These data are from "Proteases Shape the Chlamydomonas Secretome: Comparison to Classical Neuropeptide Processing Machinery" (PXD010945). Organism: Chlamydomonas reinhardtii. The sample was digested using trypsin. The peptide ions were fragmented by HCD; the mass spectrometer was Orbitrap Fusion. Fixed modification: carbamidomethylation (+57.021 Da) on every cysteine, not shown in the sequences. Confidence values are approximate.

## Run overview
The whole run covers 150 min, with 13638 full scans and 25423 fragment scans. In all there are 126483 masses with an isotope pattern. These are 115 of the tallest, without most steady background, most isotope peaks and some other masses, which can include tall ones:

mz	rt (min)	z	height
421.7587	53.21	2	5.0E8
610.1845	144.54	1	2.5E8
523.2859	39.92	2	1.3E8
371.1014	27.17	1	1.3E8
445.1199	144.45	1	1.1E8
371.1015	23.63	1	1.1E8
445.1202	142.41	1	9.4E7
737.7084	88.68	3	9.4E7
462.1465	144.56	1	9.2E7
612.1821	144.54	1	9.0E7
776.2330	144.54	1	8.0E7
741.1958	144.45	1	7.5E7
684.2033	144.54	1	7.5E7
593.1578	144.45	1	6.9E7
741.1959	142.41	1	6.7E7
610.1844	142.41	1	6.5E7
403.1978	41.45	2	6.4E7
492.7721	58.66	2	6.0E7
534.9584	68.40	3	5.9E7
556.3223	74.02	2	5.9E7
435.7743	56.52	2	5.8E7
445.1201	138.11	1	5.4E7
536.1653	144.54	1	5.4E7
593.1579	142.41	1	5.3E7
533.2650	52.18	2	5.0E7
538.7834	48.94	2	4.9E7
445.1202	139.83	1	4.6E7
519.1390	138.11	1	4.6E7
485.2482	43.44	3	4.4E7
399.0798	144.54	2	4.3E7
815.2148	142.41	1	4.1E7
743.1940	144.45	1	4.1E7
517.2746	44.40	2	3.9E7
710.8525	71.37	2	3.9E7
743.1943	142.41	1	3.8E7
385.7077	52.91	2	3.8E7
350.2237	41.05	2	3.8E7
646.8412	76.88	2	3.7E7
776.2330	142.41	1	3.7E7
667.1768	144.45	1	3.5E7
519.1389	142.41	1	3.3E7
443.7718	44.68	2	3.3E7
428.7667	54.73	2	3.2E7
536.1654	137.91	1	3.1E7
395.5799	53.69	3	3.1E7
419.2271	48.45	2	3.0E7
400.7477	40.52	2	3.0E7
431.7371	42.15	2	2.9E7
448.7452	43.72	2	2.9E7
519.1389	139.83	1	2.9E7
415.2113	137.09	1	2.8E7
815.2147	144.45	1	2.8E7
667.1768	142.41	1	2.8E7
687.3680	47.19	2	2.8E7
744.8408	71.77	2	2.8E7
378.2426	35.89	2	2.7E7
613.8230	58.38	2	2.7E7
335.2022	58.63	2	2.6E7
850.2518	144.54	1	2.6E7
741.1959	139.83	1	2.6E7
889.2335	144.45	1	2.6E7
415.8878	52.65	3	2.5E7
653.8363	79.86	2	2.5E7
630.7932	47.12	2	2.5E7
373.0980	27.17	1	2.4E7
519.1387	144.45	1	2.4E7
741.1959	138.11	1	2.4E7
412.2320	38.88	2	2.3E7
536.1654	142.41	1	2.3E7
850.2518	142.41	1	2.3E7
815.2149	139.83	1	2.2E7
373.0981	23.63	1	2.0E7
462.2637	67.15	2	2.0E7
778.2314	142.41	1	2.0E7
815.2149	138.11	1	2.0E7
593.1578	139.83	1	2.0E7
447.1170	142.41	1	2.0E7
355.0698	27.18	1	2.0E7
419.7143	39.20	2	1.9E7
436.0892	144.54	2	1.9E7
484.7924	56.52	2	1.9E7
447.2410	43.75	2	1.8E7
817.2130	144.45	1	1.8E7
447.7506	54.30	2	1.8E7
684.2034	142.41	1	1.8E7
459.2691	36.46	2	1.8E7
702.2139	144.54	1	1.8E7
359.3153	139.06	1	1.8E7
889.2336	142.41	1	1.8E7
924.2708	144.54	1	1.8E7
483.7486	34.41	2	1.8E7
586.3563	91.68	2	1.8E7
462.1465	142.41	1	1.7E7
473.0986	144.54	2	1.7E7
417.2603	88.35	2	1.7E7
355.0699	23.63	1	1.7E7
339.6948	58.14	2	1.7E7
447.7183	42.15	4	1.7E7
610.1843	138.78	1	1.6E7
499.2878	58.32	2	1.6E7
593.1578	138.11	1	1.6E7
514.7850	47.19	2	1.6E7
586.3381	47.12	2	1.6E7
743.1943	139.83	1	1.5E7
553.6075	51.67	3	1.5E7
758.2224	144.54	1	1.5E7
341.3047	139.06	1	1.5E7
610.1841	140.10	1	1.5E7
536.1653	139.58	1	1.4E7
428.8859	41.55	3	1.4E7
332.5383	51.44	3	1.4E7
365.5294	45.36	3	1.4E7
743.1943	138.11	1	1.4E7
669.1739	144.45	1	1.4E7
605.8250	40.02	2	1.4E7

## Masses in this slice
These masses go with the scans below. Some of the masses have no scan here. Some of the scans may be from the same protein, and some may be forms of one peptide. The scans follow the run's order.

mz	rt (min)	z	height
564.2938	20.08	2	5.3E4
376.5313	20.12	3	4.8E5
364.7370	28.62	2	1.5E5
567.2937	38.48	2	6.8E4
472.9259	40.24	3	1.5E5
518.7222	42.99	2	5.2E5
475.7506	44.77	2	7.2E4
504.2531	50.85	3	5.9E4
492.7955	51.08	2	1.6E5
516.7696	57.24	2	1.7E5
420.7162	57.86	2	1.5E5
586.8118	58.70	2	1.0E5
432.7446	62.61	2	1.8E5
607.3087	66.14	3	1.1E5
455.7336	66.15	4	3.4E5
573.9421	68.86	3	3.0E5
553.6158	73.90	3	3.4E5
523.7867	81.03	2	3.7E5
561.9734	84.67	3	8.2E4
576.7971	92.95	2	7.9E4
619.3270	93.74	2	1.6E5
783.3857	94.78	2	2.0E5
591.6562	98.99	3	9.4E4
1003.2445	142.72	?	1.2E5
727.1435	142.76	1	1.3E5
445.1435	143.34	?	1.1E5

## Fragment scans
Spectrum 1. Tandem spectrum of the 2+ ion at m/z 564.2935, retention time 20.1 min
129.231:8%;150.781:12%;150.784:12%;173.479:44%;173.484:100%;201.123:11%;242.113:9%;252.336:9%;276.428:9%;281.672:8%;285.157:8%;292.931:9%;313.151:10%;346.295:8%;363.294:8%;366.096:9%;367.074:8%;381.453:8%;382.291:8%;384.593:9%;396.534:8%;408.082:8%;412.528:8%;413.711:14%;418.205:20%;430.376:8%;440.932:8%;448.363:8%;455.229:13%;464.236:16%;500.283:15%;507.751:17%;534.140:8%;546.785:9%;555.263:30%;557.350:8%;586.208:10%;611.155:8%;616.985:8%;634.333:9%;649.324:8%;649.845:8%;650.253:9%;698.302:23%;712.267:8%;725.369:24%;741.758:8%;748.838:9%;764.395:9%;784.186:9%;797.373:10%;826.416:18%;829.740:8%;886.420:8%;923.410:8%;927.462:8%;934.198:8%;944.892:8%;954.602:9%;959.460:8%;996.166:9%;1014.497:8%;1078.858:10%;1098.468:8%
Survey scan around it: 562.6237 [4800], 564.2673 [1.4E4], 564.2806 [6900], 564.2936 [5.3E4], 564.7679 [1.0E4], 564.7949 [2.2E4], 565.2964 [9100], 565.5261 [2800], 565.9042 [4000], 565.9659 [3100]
Peaks accounted for: 418.205: y4 | 555.263: y5 | 725.369: y7 | 826.416: y8 | 413.711: y8^2+ | 927.462: y9 | 464.236: y9^2+ | 1014.497: y10 | 507.751: y10^2+ | 201.123: b2 | 455.229: y9-18^2+
Candidate peptides:
1) LSTTAVHGGER 0.99
From: plant cystathionine gamma-synthase (CHLRE_03g144627v5, A8J355)

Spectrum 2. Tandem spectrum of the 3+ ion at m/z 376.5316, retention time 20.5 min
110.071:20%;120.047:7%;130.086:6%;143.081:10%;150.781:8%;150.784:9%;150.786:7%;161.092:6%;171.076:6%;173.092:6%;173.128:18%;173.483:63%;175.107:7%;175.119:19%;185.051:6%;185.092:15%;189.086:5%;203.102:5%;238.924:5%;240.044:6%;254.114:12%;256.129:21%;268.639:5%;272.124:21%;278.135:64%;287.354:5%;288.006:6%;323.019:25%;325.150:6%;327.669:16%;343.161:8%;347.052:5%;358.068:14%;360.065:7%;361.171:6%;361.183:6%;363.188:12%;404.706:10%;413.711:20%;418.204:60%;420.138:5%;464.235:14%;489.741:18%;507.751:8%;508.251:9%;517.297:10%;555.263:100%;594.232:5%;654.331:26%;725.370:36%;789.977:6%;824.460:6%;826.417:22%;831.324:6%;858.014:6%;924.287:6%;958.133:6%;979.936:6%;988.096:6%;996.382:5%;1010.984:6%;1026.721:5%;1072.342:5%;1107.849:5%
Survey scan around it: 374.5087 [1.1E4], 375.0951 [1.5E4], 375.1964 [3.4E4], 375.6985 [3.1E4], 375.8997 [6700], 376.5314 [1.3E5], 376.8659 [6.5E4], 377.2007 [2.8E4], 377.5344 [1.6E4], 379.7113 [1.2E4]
Same neutral mass as scan 1, in a different charge state and at about the same time. Shared peaks include scan 1's y4, y5, y7, y8, y8^2+, y9^2+ and y10^2+.
Peaks accounted for: 175.119: y1 | 361.183: y3 | 418.204: y4 | 555.263: y5 | 278.135: y5^2+ | 654.331: y6 | 327.669: y6^2+ | 725.370: y7 | 363.188: y7^2+ | 826.417: y8 | 413.711: y8^2+ | 464.235: y9^2+ | 507.751: y10^2+ | 404.706: y8-18^2+ | 173.128: a2 | 161.092: internal ST-28 | 171.076: internal ST-18 | 173.092: internal TA | 175.107: internal TT-28 | 185.092: internal TT-18 | 189.086: internal ST | 203.102: internal TT | 361.171: internal STTA | 110.071: imm(H) | 508.251: y10^2+ iso1
Candidate peptides:
1) LSTTAVHGGER 0.99
From: plant cystathionine gamma-synthase (CHLRE_03g144627v5, A8J355)

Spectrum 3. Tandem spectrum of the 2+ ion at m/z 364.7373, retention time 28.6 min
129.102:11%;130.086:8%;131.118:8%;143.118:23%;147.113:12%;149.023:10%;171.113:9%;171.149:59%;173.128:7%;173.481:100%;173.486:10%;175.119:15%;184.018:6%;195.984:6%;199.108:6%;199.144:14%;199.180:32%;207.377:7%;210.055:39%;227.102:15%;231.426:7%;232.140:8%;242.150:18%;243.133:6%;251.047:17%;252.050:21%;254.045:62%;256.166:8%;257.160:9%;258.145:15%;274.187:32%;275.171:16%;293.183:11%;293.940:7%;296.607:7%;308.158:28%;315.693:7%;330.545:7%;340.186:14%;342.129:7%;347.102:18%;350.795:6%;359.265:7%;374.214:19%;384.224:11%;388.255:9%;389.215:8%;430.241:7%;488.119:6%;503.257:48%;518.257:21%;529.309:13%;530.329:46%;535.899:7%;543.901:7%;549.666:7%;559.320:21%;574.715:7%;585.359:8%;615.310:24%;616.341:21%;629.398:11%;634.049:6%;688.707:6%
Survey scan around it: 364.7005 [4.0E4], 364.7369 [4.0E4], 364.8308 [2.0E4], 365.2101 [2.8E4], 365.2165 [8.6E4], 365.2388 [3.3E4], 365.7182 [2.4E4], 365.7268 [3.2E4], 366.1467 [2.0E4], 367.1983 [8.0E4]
Peaks accounted for: 147.113: y1 | 275.171: y2 | 388.255: y3 | 530.329: y5 | 629.398: y6 | 199.144: b2 | 129.102: y1-18 | 130.086: y1-17 | 257.160: y2-18 | 258.145: y2-17 | 171.149: a2
Candidate peptides:
1) VVAALQK 0.98
From: Thioredoxin domain-containing protein (CHLRE_04g232602v5, A0A2K3DV02)

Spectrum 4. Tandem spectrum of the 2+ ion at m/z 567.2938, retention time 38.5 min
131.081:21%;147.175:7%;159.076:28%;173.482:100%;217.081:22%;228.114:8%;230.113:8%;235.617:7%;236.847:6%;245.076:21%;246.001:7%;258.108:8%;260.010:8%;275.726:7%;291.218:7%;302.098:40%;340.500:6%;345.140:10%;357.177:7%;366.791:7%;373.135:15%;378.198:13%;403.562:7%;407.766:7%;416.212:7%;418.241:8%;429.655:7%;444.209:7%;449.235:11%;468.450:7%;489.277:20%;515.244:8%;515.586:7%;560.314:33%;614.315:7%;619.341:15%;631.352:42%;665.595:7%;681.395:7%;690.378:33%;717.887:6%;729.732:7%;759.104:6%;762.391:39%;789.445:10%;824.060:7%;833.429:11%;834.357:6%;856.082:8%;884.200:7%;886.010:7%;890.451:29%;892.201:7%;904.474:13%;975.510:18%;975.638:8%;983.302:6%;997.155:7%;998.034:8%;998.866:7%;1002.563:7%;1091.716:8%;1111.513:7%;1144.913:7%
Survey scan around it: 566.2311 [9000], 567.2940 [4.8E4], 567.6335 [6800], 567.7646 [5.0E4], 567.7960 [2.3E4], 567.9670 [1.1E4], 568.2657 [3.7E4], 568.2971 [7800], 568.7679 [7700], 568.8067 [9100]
Peaks accounted for: 378.198: y4 | 449.235: y5 | 619.341: y7 | 690.378: y8 | 789.445: y9 | 904.474: y10 | 975.510: y11 | 159.076: b2 | 230.113: b3 | 345.140: b4 | 444.209: b5 | 515.244: b6 | 131.081: a2 | 416.212: a5 | 258.108: internal AAD | 357.177: internal AADV
Candidate peptides:
1) SAADVAAVASSGK 0.99
From: Thioredoxin domain-containing protein (CHLRE_04g232602v5, A0A2K3DV02)

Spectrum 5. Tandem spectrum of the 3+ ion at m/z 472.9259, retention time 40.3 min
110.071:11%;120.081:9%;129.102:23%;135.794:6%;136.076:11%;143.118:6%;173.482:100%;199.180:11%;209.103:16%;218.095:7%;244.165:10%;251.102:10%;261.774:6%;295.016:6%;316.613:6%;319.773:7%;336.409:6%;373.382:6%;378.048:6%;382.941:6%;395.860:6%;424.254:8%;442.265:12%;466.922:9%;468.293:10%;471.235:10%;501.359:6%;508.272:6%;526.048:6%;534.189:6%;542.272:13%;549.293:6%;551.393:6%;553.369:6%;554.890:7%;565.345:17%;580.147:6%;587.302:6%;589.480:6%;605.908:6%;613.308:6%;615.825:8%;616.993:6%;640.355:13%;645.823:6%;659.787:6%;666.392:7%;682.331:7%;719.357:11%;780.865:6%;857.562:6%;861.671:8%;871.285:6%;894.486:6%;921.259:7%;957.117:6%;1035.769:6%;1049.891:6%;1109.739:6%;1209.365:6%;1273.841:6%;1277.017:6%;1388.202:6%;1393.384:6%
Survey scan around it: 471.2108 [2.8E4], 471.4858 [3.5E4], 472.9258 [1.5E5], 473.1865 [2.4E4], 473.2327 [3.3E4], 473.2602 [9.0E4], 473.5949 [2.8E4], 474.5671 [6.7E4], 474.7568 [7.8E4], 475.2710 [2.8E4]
Peaks accounted for: 244.165: y2 | 442.265: y4 | 640.355: y12^2+ | 209.103: b2 | 471.235: b4 | 542.272: b5 | 613.308: b6 | 587.302: b11^2+ | 129.102: y1-18 | 424.254: y4-18 | 682.331: b7-18 | 466.922: precursor-18^3+ | 110.071: imm(H) | 120.081: imm(F) | 136.076: imm(Y)
Candidate peptides:
1) HAVYAASFKPTPK 0.99
From: Transglutaminase-like domain-containing protein (CHLRE_16g653150v5, A0A2K3CSZ8)

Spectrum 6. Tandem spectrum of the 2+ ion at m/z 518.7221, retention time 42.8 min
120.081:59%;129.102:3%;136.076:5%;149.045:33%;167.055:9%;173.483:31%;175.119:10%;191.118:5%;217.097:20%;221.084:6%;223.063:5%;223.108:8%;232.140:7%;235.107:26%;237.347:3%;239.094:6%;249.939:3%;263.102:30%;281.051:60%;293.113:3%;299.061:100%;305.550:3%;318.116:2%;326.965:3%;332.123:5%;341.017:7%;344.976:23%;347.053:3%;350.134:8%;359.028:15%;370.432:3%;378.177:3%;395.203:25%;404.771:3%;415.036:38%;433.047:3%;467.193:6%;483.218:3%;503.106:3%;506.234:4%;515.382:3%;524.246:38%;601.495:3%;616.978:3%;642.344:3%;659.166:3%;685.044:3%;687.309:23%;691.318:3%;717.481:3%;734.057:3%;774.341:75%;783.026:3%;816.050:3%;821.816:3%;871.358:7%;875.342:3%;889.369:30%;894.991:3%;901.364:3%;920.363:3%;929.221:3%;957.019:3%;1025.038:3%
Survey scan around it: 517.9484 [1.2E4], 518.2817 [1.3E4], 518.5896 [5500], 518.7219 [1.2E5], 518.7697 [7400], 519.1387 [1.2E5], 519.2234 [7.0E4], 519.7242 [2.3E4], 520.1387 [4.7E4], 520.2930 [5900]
Peaks accounted for: 175.119: y1 | 232.140: y2 | 395.203: y3 | 524.246: y4 | 687.309: y5 | 774.341: y6 | 889.369: y7 | 263.102: b2 | 350.134: b3 | 378.177: y3-17 | 506.234: y4-18 | 871.358: y7-18 | 332.123: b3-18 | 235.107: a2 | 293.113: internal YE | 120.081: imm(F) | 136.076: imm(Y)
Candidate peptides:
1) FDSYEYGR 0.99
From: plant cystathionine gamma-synthase (CHLRE_03g144627v5, A8J355)

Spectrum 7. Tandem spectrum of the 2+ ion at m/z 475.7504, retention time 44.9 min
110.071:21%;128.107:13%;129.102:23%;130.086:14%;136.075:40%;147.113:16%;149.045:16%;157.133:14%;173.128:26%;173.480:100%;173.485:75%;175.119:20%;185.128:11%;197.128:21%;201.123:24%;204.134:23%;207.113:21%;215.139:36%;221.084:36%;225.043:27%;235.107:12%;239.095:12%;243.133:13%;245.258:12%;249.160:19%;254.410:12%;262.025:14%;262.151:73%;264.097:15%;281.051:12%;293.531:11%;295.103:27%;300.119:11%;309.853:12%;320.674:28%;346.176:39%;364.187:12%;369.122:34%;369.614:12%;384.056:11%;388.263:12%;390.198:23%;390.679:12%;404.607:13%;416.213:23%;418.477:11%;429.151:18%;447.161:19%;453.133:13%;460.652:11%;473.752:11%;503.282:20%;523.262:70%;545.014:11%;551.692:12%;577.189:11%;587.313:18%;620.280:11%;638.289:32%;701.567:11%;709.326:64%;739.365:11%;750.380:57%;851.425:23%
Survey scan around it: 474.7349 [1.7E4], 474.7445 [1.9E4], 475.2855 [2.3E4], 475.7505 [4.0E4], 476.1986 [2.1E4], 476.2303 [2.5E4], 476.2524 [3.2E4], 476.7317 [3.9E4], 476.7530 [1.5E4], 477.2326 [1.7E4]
Peaks accounted for: 175.119: y1 | 262.151: y2 | 587.313: y5 | 750.380: y6 | 851.425: y7 | 201.123: b2 | 364.187: b3 | 346.176: b3-18 | 173.128: a2 | 300.119: internal PDS | 136.075: imm(Y)
Candidate peptides:
1) VTYIPDSR 0.95
From: MoaB/Mog domain-containing protein (CHLRE_01g026650v5, A0A2K3E6I2)

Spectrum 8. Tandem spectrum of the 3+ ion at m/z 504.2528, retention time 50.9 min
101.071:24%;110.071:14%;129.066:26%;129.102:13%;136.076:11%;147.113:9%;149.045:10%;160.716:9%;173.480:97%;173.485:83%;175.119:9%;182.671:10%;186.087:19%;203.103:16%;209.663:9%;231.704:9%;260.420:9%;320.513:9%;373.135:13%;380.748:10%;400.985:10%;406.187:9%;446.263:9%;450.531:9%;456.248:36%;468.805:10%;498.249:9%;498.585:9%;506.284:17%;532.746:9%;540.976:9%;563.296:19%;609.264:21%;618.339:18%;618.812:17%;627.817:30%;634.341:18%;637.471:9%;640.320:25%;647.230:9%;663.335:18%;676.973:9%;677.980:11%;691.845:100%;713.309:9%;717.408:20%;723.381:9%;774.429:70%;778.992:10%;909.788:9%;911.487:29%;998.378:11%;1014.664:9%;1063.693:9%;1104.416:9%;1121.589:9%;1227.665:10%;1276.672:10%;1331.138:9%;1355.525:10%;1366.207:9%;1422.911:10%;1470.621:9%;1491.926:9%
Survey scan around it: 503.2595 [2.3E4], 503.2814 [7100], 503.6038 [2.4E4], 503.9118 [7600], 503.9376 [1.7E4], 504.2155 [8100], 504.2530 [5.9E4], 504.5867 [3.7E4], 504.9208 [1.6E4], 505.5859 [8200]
Peaks accounted for: 175.119: y1 | 406.187: y3 | 618.339: y5 | 717.408: y6 | 774.429: y7 | 911.487: y8 | 456.248: y8^2+ | 563.296: y10^2+ | 627.817: y11^2+ | 663.335: y12^2+ | 691.845: y13^2+ | 129.066: b2 | 186.087: b3 | 618.812: y11-18^2+ | 101.071: a2 | 498.249: precursor-18^3+ | 373.135: internal GAED | 110.071: imm(H) | 498.585: precursor-18^3+ iso1
Candidate peptides:
1) GAGAEDVHGVIVCAR 0.99
From: Uncharacterized protein (CHLRE_06g278261v5, A8J8V1)

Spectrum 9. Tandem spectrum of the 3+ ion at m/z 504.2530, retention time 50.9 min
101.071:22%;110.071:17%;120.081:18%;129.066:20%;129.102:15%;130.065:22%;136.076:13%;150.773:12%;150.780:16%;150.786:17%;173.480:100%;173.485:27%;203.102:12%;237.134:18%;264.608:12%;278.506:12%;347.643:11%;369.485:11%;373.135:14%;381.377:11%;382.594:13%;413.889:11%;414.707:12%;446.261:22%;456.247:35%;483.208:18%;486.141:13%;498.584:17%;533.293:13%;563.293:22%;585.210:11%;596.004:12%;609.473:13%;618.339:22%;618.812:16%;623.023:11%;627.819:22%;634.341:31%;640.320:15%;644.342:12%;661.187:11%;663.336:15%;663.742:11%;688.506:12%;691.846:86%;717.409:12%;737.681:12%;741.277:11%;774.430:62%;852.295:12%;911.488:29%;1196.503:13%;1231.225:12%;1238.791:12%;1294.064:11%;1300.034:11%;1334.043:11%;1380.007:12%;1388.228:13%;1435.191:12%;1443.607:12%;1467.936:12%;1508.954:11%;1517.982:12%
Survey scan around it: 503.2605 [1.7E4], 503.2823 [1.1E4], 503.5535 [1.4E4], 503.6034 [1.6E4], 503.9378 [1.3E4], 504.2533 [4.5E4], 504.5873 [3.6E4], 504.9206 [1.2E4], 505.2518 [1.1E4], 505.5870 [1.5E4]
The same precursor as scan 8 and at about the same time. Shared peaks include that scan's y6, y7, y8, y8^2+, y10^2+, y11^2+, y12^2+ and y13^2+.
Peaks accounted for: 618.339: y5 | 717.409: y6 | 774.430: y7 | 911.488: y8 | 456.247: y8^2+ | 563.293: y10^2+ | 627.819: y11^2+ | 663.336: y12^2+ | 691.846: y13^2+ | 129.066: b2 | 618.812: y11-18^2+ | 101.071: a2 | 373.135: internal GAED | 110.071: imm(H)
Candidate peptides:
1) GAGAEDVHGVIVCAR 0.99
From: Uncharacterized protein (CHLRE_06g278261v5, A8J8V1)

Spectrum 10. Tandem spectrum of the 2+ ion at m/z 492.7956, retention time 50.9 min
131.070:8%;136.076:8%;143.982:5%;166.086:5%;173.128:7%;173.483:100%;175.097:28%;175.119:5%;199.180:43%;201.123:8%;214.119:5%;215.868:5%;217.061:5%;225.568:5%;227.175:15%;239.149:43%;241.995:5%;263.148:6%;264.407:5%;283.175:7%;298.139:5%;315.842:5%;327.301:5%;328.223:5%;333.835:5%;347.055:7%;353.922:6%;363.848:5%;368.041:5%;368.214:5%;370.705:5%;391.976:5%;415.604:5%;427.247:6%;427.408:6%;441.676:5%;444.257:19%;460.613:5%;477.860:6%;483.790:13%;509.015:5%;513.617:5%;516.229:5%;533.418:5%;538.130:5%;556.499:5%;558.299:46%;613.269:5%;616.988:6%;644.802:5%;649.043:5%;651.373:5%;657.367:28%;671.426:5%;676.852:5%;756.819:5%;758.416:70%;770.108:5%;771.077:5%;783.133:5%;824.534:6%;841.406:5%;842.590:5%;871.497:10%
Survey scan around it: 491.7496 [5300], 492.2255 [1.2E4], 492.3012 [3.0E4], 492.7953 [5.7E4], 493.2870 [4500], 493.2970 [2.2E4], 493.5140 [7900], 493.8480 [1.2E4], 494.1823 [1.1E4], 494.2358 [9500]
Peaks accounted for: 175.119: y1 | 444.257: y4 | 558.299: y5 | 657.367: y6 | 758.416: y7 | 871.497: y8 | 227.175: b2 | 328.223: b3 | 214.119: y4-17^2+ | 370.705: y7-18^2+ | 427.247: y8-18^2+ | 199.180: a2 | 483.790: precursor-18^2+
Candidate peptides:
1) LLTVNPATR 0.99
From: Uncharacterized protein (CHLRE_16g669800v5, A0A2K3CUB1)

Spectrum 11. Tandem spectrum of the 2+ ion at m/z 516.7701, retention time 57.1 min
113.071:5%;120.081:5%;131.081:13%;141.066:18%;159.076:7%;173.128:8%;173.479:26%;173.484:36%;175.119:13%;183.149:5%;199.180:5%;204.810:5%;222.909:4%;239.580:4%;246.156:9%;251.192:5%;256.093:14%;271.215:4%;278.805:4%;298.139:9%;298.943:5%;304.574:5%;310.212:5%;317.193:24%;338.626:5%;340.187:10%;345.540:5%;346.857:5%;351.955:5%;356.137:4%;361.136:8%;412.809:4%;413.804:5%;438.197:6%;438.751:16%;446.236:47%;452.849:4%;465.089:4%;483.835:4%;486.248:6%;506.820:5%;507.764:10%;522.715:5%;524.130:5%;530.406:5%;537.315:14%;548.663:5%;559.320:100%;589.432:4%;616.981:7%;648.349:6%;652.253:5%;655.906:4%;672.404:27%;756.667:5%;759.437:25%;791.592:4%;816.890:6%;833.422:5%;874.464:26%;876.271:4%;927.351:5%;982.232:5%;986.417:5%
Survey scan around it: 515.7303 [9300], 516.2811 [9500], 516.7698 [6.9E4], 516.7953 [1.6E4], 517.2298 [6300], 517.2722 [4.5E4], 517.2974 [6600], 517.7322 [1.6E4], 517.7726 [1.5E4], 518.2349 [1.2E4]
Peaks accounted for: 175.119: y1 | 246.156: y2 | 317.193: y3 | 446.236: y4 | 559.320: y5 | 672.404: y6 | 759.437: y7 | 874.464: y8 | 159.076: b2 | 361.136: b4 | 141.066: b2-18 | 256.093: b3-18 | 131.081: a2 | 507.764: precursor-18^2+
Candidate peptides:
1) GTDSLLEAAR 0.99
From: Transglutaminase-like domain-containing protein (CHLRE_16g653150v5, A0A2K3CSZ8)

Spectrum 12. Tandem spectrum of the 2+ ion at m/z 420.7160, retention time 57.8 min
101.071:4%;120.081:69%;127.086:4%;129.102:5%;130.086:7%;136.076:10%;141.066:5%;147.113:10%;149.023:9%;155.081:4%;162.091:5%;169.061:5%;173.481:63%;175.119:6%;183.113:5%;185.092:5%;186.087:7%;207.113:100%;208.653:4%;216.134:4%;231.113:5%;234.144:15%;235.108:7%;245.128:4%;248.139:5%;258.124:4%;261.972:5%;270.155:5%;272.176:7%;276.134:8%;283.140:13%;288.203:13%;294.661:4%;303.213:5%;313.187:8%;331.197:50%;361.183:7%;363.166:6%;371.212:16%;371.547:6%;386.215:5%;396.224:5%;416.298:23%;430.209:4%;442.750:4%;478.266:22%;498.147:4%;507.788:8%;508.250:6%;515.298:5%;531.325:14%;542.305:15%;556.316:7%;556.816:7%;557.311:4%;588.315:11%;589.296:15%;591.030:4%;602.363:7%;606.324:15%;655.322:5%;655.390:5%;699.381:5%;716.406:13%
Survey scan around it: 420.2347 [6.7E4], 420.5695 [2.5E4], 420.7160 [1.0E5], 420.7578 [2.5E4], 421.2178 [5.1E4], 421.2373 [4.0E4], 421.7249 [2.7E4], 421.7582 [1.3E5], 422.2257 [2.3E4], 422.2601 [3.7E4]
Peaks accounted for: 147.113: y1 | 234.144: y2 | 331.197: y3 | 478.266: y4 | 606.324: y5 | 235.108: b2 | 363.166: b3 | 129.102: y1-18 | 130.086: y1-17 | 216.134: y2-18 | 313.187: y3-18 | 588.315: y5-18 | 589.296: y5-17 | 294.661: y5-18^2+ | 207.113: a2 | 185.092: internal PS | 245.128: internal FP | 248.139: internal FQ-28 | 276.134: internal FQ | 101.071: imm(Q) | 120.081: imm(F)
Candidate peptides:
1) SFQFPSK 0.99
From: Uncharacterized protein (CHLRE_16g669800v5, A0A2K3CUB1)

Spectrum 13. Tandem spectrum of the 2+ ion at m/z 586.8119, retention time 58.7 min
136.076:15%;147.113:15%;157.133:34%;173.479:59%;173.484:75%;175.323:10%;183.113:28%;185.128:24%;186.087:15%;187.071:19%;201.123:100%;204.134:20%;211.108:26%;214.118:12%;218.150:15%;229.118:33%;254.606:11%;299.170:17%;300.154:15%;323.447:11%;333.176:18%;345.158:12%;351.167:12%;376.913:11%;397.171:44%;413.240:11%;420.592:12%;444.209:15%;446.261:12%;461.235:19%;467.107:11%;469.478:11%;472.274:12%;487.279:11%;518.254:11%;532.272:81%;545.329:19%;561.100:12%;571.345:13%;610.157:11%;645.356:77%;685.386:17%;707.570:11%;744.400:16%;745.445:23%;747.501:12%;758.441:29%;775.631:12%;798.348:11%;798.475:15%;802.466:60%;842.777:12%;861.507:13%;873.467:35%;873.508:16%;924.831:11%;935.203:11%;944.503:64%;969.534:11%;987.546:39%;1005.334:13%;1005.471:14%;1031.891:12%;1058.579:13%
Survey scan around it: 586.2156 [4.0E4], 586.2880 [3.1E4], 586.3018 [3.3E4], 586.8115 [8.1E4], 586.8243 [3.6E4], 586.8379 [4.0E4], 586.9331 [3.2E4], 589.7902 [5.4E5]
Peaks accounted for: 147.113: y1 | 204.134: y2 | 333.176: y3 | 461.235: y4 | 532.272: y5 | 645.356: y6 | 758.441: y7 | 873.467: y8 | 944.503: y9 | 229.118: b2 | 300.154: b3 | 444.209: y4-17 | 211.108: b2-18 | 397.171: b4-18 | 201.123: a2 | 187.071: internal AD | 413.240: internal ADII
Candidate peptides:
1) EVADIIAQEGK 0.99
From: MT4 (Q944P3)
Looks chimeric with: IANAGTVVVEAK, charge 2, m/z 586.34; its peaks: 185.128: b2 | 218.150: y2 | 299.170: b3 | 446.261: y4 | 545.329: y5 | 745.445: y7 | 802.466: y8 | 873.508: y9 | 987.546: y10 | 1058.579: y11

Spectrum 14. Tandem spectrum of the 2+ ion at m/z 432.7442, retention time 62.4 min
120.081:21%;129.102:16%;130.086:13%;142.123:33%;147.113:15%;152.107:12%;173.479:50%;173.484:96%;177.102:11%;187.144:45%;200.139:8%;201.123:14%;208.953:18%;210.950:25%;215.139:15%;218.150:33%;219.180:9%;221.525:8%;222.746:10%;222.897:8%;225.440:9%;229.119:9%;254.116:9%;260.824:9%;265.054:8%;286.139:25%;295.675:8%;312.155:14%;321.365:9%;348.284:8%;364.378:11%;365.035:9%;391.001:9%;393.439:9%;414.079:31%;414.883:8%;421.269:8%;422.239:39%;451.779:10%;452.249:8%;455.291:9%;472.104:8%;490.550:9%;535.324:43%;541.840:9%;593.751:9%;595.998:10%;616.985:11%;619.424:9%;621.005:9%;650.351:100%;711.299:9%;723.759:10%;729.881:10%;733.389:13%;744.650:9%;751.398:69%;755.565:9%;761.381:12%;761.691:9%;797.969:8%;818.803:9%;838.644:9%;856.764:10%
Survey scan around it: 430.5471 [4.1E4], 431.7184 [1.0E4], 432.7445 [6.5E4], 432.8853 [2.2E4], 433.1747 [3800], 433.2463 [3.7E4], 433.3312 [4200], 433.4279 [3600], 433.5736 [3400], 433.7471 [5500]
Peaks accounted for: 147.113: y1 | 218.150: y2 | 422.239: y4 | 535.324: y5 | 650.351: y6 | 751.398: y7 | 215.139: b2 | 129.102: y1-18 | 130.086: y1-17 | 200.139: y2-18 | 201.123: y2-17 | 733.389: y7-18 | 312.155: b3-18 | 187.144: a2 | 286.139: internal DLG | 120.081: imm(F)
Candidate peptides:
1) LTDLGFAK 0.99
From: Uncharacterized protein (CHLRE_16g669800v5, A0A2K3CUB1)

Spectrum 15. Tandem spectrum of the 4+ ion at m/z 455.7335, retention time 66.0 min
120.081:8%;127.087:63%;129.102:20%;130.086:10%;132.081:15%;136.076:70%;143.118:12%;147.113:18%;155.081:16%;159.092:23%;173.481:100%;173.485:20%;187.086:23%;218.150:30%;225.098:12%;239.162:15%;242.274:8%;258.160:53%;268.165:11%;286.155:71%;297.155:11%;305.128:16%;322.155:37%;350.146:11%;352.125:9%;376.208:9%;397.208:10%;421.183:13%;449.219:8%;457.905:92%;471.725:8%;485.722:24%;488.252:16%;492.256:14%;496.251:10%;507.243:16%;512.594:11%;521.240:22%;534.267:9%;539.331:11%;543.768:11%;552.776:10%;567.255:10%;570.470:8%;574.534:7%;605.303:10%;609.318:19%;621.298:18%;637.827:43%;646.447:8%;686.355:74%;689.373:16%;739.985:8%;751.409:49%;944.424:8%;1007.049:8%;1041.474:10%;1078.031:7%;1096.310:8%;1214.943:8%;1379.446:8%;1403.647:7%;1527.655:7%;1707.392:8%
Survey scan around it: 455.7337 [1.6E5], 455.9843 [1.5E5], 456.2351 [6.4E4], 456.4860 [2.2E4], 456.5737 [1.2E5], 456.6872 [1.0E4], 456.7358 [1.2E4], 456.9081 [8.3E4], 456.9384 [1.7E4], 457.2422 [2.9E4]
Peaks accounted for: 147.113: y1 | 218.150: y2 | 539.331: y5 | 751.409: y7 | 376.208: y7^2+ | 488.252: y9^2+ | 552.776: y10^2+ | 609.318: y11^2+ | 637.827: y12^2+ | 686.355: y13^2+ | 457.905: y13^3+ | 286.155: b2 | 449.219: b3 | 129.102: y1-18 | 130.086: y1-17 | 543.768: y10-18^2+ | 258.160: a2 | 127.087: internal PG-28 | 155.081: internal PG | 225.098: internal SH | 268.165: internal PGL | 350.146: internal HPD | 397.208: internal PGLE | 421.183: internal PDHA | 534.267: internal PDHAI | 605.303: internal PDHAIA | 621.298: internal PGLESH | 136.076: imm(Y) | 159.092: imm(W)
Candidate peptides:
1) VWYPGLESHPDHAIAK 0.99
From: plant cystathionine gamma-synthase (CHLRE_03g144627v5, A8J355)

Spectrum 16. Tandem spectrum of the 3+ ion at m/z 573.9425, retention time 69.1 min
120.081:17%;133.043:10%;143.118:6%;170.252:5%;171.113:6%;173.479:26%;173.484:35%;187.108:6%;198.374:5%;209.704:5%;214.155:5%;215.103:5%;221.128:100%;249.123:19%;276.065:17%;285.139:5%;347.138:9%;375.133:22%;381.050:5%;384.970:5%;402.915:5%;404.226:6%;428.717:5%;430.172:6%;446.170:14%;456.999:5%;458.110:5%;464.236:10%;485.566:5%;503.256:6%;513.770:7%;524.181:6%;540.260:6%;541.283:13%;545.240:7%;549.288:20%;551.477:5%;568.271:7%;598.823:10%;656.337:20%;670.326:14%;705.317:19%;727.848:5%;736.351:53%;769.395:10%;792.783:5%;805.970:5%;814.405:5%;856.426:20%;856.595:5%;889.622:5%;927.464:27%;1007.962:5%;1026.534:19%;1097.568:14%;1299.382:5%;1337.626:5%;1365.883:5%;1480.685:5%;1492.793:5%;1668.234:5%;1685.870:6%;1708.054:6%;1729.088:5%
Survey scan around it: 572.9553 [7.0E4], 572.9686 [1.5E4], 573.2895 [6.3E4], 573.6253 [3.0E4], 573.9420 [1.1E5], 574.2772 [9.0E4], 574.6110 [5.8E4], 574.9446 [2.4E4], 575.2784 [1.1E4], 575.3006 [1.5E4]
Peaks accounted for: 404.226: y3 | 541.283: y4 | 670.326: y5 | 769.395: y6 | 856.426: y7 | 428.717: y7^2+ | 927.464: y8 | 464.236: y8^2+ | 1026.534: y9 | 513.770: y9^2+ | 1097.568: y10 | 549.288: y10^2+ | 598.823: y11^2+ | 656.337: y12^2+ | 736.351: y13^2+ | 540.260: y14^3+ | 249.123: b2 | 524.181: b4 | 221.128: a2 | 568.271: precursor-17^3+ | 143.118: internal VA-28 | 171.113: internal VA | 187.108: internal SV | 215.103: internal DV | 276.065: internal CD | 375.133: internal CDV | 446.170: internal CDVA | 120.081: imm(F) | 133.043: imm(C(cam))
Candidate peptides:
1) TFCDVAVASVEHTQR 0.99
From: Coatomer subunit delta (CHLRE_02g089100v5, A8I901)

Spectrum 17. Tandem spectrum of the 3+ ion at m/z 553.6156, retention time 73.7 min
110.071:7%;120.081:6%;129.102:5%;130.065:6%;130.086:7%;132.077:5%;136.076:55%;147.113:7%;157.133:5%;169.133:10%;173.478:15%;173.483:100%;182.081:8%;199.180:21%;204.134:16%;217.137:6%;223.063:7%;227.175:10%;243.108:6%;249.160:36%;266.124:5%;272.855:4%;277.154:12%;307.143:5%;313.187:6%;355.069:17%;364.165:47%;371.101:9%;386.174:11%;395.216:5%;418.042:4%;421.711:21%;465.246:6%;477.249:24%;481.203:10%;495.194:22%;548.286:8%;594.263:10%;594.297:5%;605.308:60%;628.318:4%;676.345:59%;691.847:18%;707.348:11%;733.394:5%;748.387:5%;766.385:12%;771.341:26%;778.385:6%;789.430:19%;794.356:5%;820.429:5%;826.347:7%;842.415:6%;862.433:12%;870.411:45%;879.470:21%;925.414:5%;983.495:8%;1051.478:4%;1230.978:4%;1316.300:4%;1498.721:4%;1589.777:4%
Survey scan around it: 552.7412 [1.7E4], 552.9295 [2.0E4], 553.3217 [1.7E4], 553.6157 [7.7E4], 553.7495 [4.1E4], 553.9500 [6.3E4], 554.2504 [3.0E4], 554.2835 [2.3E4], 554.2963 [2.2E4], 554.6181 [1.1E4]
Peaks accounted for: 147.113: y1 | 204.134: y2 | 364.165: y3 | 477.249: y4 | 548.286: y5 | 605.308: y6 | 676.345: y7 | 789.430: y8 | 395.216: y8^2+ | 691.847: y14^2+ | 748.387: y15^2+ | 277.154: b2 | 771.341: b7 | 386.174: b7^2+ | 870.411: b8 | 983.495: b9 | 129.102: y1-18 | 130.086: y1-17 | 249.160: a2 | 842.415: a8 | 266.124: internal AGH | 313.187: internal LAGA | 110.071: imm(H) | 136.076: imm(Y)
Candidate peptides:
1) YLAGHNDVLAGALCGK 0.99
From: plant cystathionine gamma-synthase (CHLRE_03g144627v5, A8J355)

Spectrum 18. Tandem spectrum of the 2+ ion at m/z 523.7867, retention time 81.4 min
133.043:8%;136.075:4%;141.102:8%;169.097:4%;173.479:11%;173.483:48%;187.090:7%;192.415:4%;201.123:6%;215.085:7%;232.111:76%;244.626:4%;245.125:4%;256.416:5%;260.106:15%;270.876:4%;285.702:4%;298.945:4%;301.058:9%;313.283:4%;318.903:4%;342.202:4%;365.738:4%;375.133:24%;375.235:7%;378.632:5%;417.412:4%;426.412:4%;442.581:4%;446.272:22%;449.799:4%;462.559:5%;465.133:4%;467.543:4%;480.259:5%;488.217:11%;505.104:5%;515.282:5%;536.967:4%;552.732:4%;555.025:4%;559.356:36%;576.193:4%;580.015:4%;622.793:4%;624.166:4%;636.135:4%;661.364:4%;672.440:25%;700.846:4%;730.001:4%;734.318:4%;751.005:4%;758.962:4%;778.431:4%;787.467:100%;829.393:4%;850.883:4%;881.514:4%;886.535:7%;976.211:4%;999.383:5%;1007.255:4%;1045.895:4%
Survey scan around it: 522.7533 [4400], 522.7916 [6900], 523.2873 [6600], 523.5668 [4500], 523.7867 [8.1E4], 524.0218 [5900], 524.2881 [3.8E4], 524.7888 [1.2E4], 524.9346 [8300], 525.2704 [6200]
Peaks accounted for: 375.235: y3 | 446.272: y4 | 559.356: y5 | 672.440: y6 | 787.467: y7 | 886.535: y8 | 260.106: b2 | 375.133: b3 | 488.217: b4 | 245.125: y2-17 | 133.043: a1 | 232.111: a2 | 201.123: internal IS | 342.202: internal DIL
Candidate peptides:
1) CVDILAISR 0.99
From: plant cystathionine gamma-synthase (CHLRE_03g144627v5, A8J355)

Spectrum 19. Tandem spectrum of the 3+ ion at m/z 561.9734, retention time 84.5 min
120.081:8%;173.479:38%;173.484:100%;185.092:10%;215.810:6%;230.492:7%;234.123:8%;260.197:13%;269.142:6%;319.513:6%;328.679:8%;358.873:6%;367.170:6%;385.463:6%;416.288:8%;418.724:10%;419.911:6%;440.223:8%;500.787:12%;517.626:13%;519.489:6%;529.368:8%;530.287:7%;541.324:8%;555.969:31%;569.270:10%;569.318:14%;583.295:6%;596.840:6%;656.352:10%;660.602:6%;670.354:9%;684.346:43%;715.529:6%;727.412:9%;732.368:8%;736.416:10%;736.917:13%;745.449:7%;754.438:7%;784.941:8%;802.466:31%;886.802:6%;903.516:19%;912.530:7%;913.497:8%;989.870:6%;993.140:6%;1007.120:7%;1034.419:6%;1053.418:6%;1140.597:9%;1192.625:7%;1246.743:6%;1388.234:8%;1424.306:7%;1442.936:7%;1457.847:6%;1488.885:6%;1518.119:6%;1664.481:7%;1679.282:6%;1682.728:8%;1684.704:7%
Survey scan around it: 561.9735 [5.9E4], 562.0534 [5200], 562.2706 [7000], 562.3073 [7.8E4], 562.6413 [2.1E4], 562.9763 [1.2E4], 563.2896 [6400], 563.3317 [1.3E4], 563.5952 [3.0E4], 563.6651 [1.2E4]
Peaks accounted for: 260.197: y2 | 416.288: y4 | 529.368: y5 | 745.449: y7 | 802.466: y8 | 903.516: y9 | 500.787: y10^2+ | 736.416: y14^2+ | 784.941: y15^2+ | 440.223: b4 | 269.142: b5^2+ | 684.346: b6 | 727.412: y14-18^2+ | 569.270: b11-18^2+ | 185.092: a2 | 656.352: a6 | 555.969: precursor-18^3+ | 569.318: internal PARPF | 120.081: imm(F) | 736.917: y14^2+ iso1
Candidate peptides:
1) DPARPFPTGSELGVLK 0.99
From: Coatomer subunit delta (CHLRE_02g089100v5, A8I901)

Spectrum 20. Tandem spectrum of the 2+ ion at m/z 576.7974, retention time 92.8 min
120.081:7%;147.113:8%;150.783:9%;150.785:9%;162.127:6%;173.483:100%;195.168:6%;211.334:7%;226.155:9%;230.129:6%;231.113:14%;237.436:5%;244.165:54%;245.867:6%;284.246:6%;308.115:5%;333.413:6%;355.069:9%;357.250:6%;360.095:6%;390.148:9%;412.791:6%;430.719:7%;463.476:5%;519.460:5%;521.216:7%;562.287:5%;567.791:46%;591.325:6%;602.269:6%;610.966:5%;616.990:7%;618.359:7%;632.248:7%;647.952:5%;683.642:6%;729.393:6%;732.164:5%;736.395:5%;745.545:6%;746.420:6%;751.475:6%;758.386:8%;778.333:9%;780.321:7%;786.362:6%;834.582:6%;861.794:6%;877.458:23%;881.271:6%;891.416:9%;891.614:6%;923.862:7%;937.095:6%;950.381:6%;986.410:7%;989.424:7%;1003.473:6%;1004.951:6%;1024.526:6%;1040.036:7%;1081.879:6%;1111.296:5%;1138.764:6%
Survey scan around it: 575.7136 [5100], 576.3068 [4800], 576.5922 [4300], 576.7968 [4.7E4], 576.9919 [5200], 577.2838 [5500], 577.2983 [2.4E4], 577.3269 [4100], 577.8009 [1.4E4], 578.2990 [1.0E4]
Peaks accounted for: 147.113: y1 | 244.165: y2 | 357.250: y3 | 618.359: y5 | 746.420: y6 | 877.458: y7 | 1024.526: y8 | 226.155: y2-18 | 729.393: y6-17 | 430.719: y7-17^2+ | 390.148: b3-17 | 632.248: b5-17 | 778.333: b6-18 | 891.416: b7-18 | 567.791: precursor-18^2+ | 521.216: internal FMQN | 120.081: imm(F)
Candidate peptides:
1) QFMQNFLPK 0.99
From: plant cystathionine gamma-synthase (CHLRE_03g144627v5, A8J355)

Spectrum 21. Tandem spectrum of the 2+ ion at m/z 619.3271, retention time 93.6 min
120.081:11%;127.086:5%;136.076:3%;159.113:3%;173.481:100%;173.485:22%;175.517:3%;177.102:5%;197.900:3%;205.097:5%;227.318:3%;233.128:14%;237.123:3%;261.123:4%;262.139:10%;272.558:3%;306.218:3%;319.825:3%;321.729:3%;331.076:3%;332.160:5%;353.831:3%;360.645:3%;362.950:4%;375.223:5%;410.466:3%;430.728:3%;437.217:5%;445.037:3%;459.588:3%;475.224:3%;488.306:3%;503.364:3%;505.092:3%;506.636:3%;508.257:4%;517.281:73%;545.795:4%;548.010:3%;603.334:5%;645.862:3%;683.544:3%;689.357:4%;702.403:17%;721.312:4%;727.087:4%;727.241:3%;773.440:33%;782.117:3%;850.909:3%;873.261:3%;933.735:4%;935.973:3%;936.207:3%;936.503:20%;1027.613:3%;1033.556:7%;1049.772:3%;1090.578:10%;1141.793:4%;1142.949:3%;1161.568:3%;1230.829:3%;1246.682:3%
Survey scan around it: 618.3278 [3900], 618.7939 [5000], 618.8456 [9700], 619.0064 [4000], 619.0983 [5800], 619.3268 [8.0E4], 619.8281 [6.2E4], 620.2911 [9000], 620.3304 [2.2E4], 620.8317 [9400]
Peaks accounted for: 262.139: y2 | 375.223: y3 | 488.306: y4 | 603.334: y5 | 702.403: y6 | 773.440: y7 | 936.503: y8 | 1033.556: y9 | 517.281: y9^2+ | 1090.578: y10 | 545.795: y10^2+ | 205.097: b2 | 177.102: a2 | 233.128: internal PY-28 | 261.123: internal PY | 332.160: internal PYA | 120.081: imm(F) | 136.076: imm(Y)
Candidate peptides:
1) FGPYAVDLIDK 0.99
From: Uncharacterized protein (CHLRE_16g669800v5, A0A2K3CUB1)

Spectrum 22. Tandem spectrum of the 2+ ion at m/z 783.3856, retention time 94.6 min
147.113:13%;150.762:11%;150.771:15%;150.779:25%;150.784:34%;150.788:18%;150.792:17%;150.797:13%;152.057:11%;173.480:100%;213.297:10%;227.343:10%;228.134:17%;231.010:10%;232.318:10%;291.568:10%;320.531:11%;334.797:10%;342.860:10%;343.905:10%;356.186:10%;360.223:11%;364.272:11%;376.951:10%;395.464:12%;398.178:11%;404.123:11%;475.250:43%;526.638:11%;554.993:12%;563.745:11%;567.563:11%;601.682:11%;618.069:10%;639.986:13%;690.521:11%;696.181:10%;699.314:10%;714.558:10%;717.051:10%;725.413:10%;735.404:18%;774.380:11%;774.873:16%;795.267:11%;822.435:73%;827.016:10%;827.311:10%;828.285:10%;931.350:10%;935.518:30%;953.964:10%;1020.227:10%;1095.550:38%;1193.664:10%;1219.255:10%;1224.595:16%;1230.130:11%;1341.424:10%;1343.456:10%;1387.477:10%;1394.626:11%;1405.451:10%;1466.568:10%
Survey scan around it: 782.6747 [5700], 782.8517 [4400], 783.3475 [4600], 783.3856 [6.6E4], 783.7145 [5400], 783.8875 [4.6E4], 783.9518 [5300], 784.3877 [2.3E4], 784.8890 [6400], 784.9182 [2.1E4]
Peaks accounted for: 147.113: y1 | 360.223: y3 | 475.250: y4 | 735.404: y6 | 822.435: y7 | 935.518: y8 | 1095.550: y9 | 1224.595: y10 | 228.134: b3 | 774.380: precursor-18^2+ | 774.873: precursor-17^2+ | 404.123: internal NEC
Candidate peptides:
1) GGLNECISFIDNVK 0.99
From: plant cystathionine gamma-synthase (CHLRE_03g144627v5, A8J355)

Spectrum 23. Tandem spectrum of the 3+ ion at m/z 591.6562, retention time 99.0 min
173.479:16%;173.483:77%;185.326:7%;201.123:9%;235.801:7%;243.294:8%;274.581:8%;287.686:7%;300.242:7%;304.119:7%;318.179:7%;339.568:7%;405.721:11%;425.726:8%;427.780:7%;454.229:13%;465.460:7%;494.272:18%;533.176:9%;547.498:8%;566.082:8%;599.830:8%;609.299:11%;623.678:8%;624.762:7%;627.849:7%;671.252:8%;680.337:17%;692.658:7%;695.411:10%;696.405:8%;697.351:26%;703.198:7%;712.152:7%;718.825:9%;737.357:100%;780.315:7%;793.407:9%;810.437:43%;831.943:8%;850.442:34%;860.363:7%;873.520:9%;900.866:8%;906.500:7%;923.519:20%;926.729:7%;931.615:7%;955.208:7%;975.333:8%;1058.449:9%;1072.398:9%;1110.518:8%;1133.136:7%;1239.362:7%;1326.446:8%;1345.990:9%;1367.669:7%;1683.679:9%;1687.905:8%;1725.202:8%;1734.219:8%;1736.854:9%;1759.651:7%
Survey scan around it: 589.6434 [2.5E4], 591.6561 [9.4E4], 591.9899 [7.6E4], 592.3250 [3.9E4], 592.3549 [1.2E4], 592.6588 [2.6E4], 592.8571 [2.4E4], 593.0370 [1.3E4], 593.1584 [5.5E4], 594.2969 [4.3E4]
Peaks accounted for: 494.272: y4 | 609.299: y5 | 680.337: y6 | 737.357: y7 | 850.442: y8 | 425.726: y8^2+ | 697.351: b6 | 810.437: b7 | 405.721: b7^2+ | 923.519: b8 | 793.407: b7-17 | 906.500: b8-17 | 201.123: a2 | 454.229: internal PENL
Candidate peptides:
1) DLKPENLLIGADGYVR 0.90
From: Uncharacterized protein (CHLRE_16g669800v5, A0A2K3CUB1)

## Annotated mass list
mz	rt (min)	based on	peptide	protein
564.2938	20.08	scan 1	LSTTAVHGGER	plant cystathionine gamma-synthase (A8J355)
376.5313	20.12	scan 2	LSTTAVHGGER	plant cystathionine gamma-synthase (A8J355)
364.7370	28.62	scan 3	VVAALQK	Thioredoxin domain-containing protein (A0A2K3DV02)
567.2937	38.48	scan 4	SAADVAAVASSGK	Thioredoxin domain-containing protein (A0A2K3DV02)
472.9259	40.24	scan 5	HAVYAASFKPTPK	Transglutaminase-like domain-containing protein (A0A2K3CSZ8)
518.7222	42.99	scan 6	FDSYEYGR	plant cystathionine gamma-synthase (A8J355)
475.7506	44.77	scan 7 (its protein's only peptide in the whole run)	VTYIPDSR	MoaB/Mog domain-containing protein (A0A2K3E6I2) (rests on one peptide)
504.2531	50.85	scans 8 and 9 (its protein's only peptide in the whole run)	GAGAEDVHGVIVCAR	Uncharacterized protein (A8J8V1) (rests on one peptide)
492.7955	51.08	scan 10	LLTVNPATR	Uncharacterized protein (A0A2K3CUB1)
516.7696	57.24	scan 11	GTDSLLEAAR	Transglutaminase-like domain-containing protein (A0A2K3CSZ8)
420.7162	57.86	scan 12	SFQFPSK	Uncharacterized protein (A0A2K3CUB1)
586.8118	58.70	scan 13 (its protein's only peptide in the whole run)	EVADIIAQEGK	MT4 (Q944P3) (rests on one peptide)
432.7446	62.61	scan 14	LTDLGFAK	Uncharacterized protein (A0A2K3CUB1)
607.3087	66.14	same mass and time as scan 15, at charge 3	VWYPGLESHPDHAIAK	plant cystathionine gamma-synthase (A8J355)
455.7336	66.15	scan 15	VWYPGLESHPDHAIAK	plant cystathionine gamma-synthase (A8J355)
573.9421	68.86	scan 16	TFCDVAVASVEHTQR	Coatomer subunit delta (A8I901)
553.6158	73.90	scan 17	YLAGHNDVLAGALCGK	plant cystathionine gamma-synthase (A8J355)
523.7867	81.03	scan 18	CVDILAISR	plant cystathionine gamma-synthase (A8J355)
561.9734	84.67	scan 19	DPARPFPTGSELGVLK	Coatomer subunit delta (A8I901)
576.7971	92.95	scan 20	QFMQNFLPK	plant cystathionine gamma-synthase (A8J355)
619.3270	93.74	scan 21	FGPYAVDLIDK	Uncharacterized protein (A0A2K3CUB1)
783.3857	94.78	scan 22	GGLNECISFIDNVK	plant cystathionine gamma-synthase (A8J355)
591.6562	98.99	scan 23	DLKPENLLIGADGYVR	Uncharacterized protein (A0A2K3CUB1)
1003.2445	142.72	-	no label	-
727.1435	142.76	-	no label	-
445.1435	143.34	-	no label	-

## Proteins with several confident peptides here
- Scans 1, 2, 6, 15, 17, 18, 20 and 22: 7 peptides of plant cystathionine gamma-synthase (CHLRE_03g144627v5, A8J355). These scans cover residues 77-87, 123-130, 188-196, 236-244, 282-297, 357-372 and 388-401 of its 466 residues.
- Scans 3 and 4: 2 peptides of Thioredoxin domain-containing protein (CHLRE_04g232602v5, A0A2K3DV02). These scans cover residues 8-20 and 170-176 of its 388 residues.
- Scans 5 and 11: 2 peptides of Transglutaminase-like domain-containing protein (CHLRE_16g653150v5, A0A2K3CSZ8). These scans cover residues 70-79 and 191-203 of its 297 residues.
- Scans 10, 12, 14, 21 and 23: 5 peptides of Uncharacterized protein (CHLRE_16g669800v5, A0A2K3CUB1). These scans cover residues 220-243 and 308-334 of its 413 residues.
- Scans 16 and 19: 2 peptides of Coatomer subunit delta (CHLRE_02g089100v5, A8I901). These scans cover residues 348-363 and 477-491 of its 511 residues.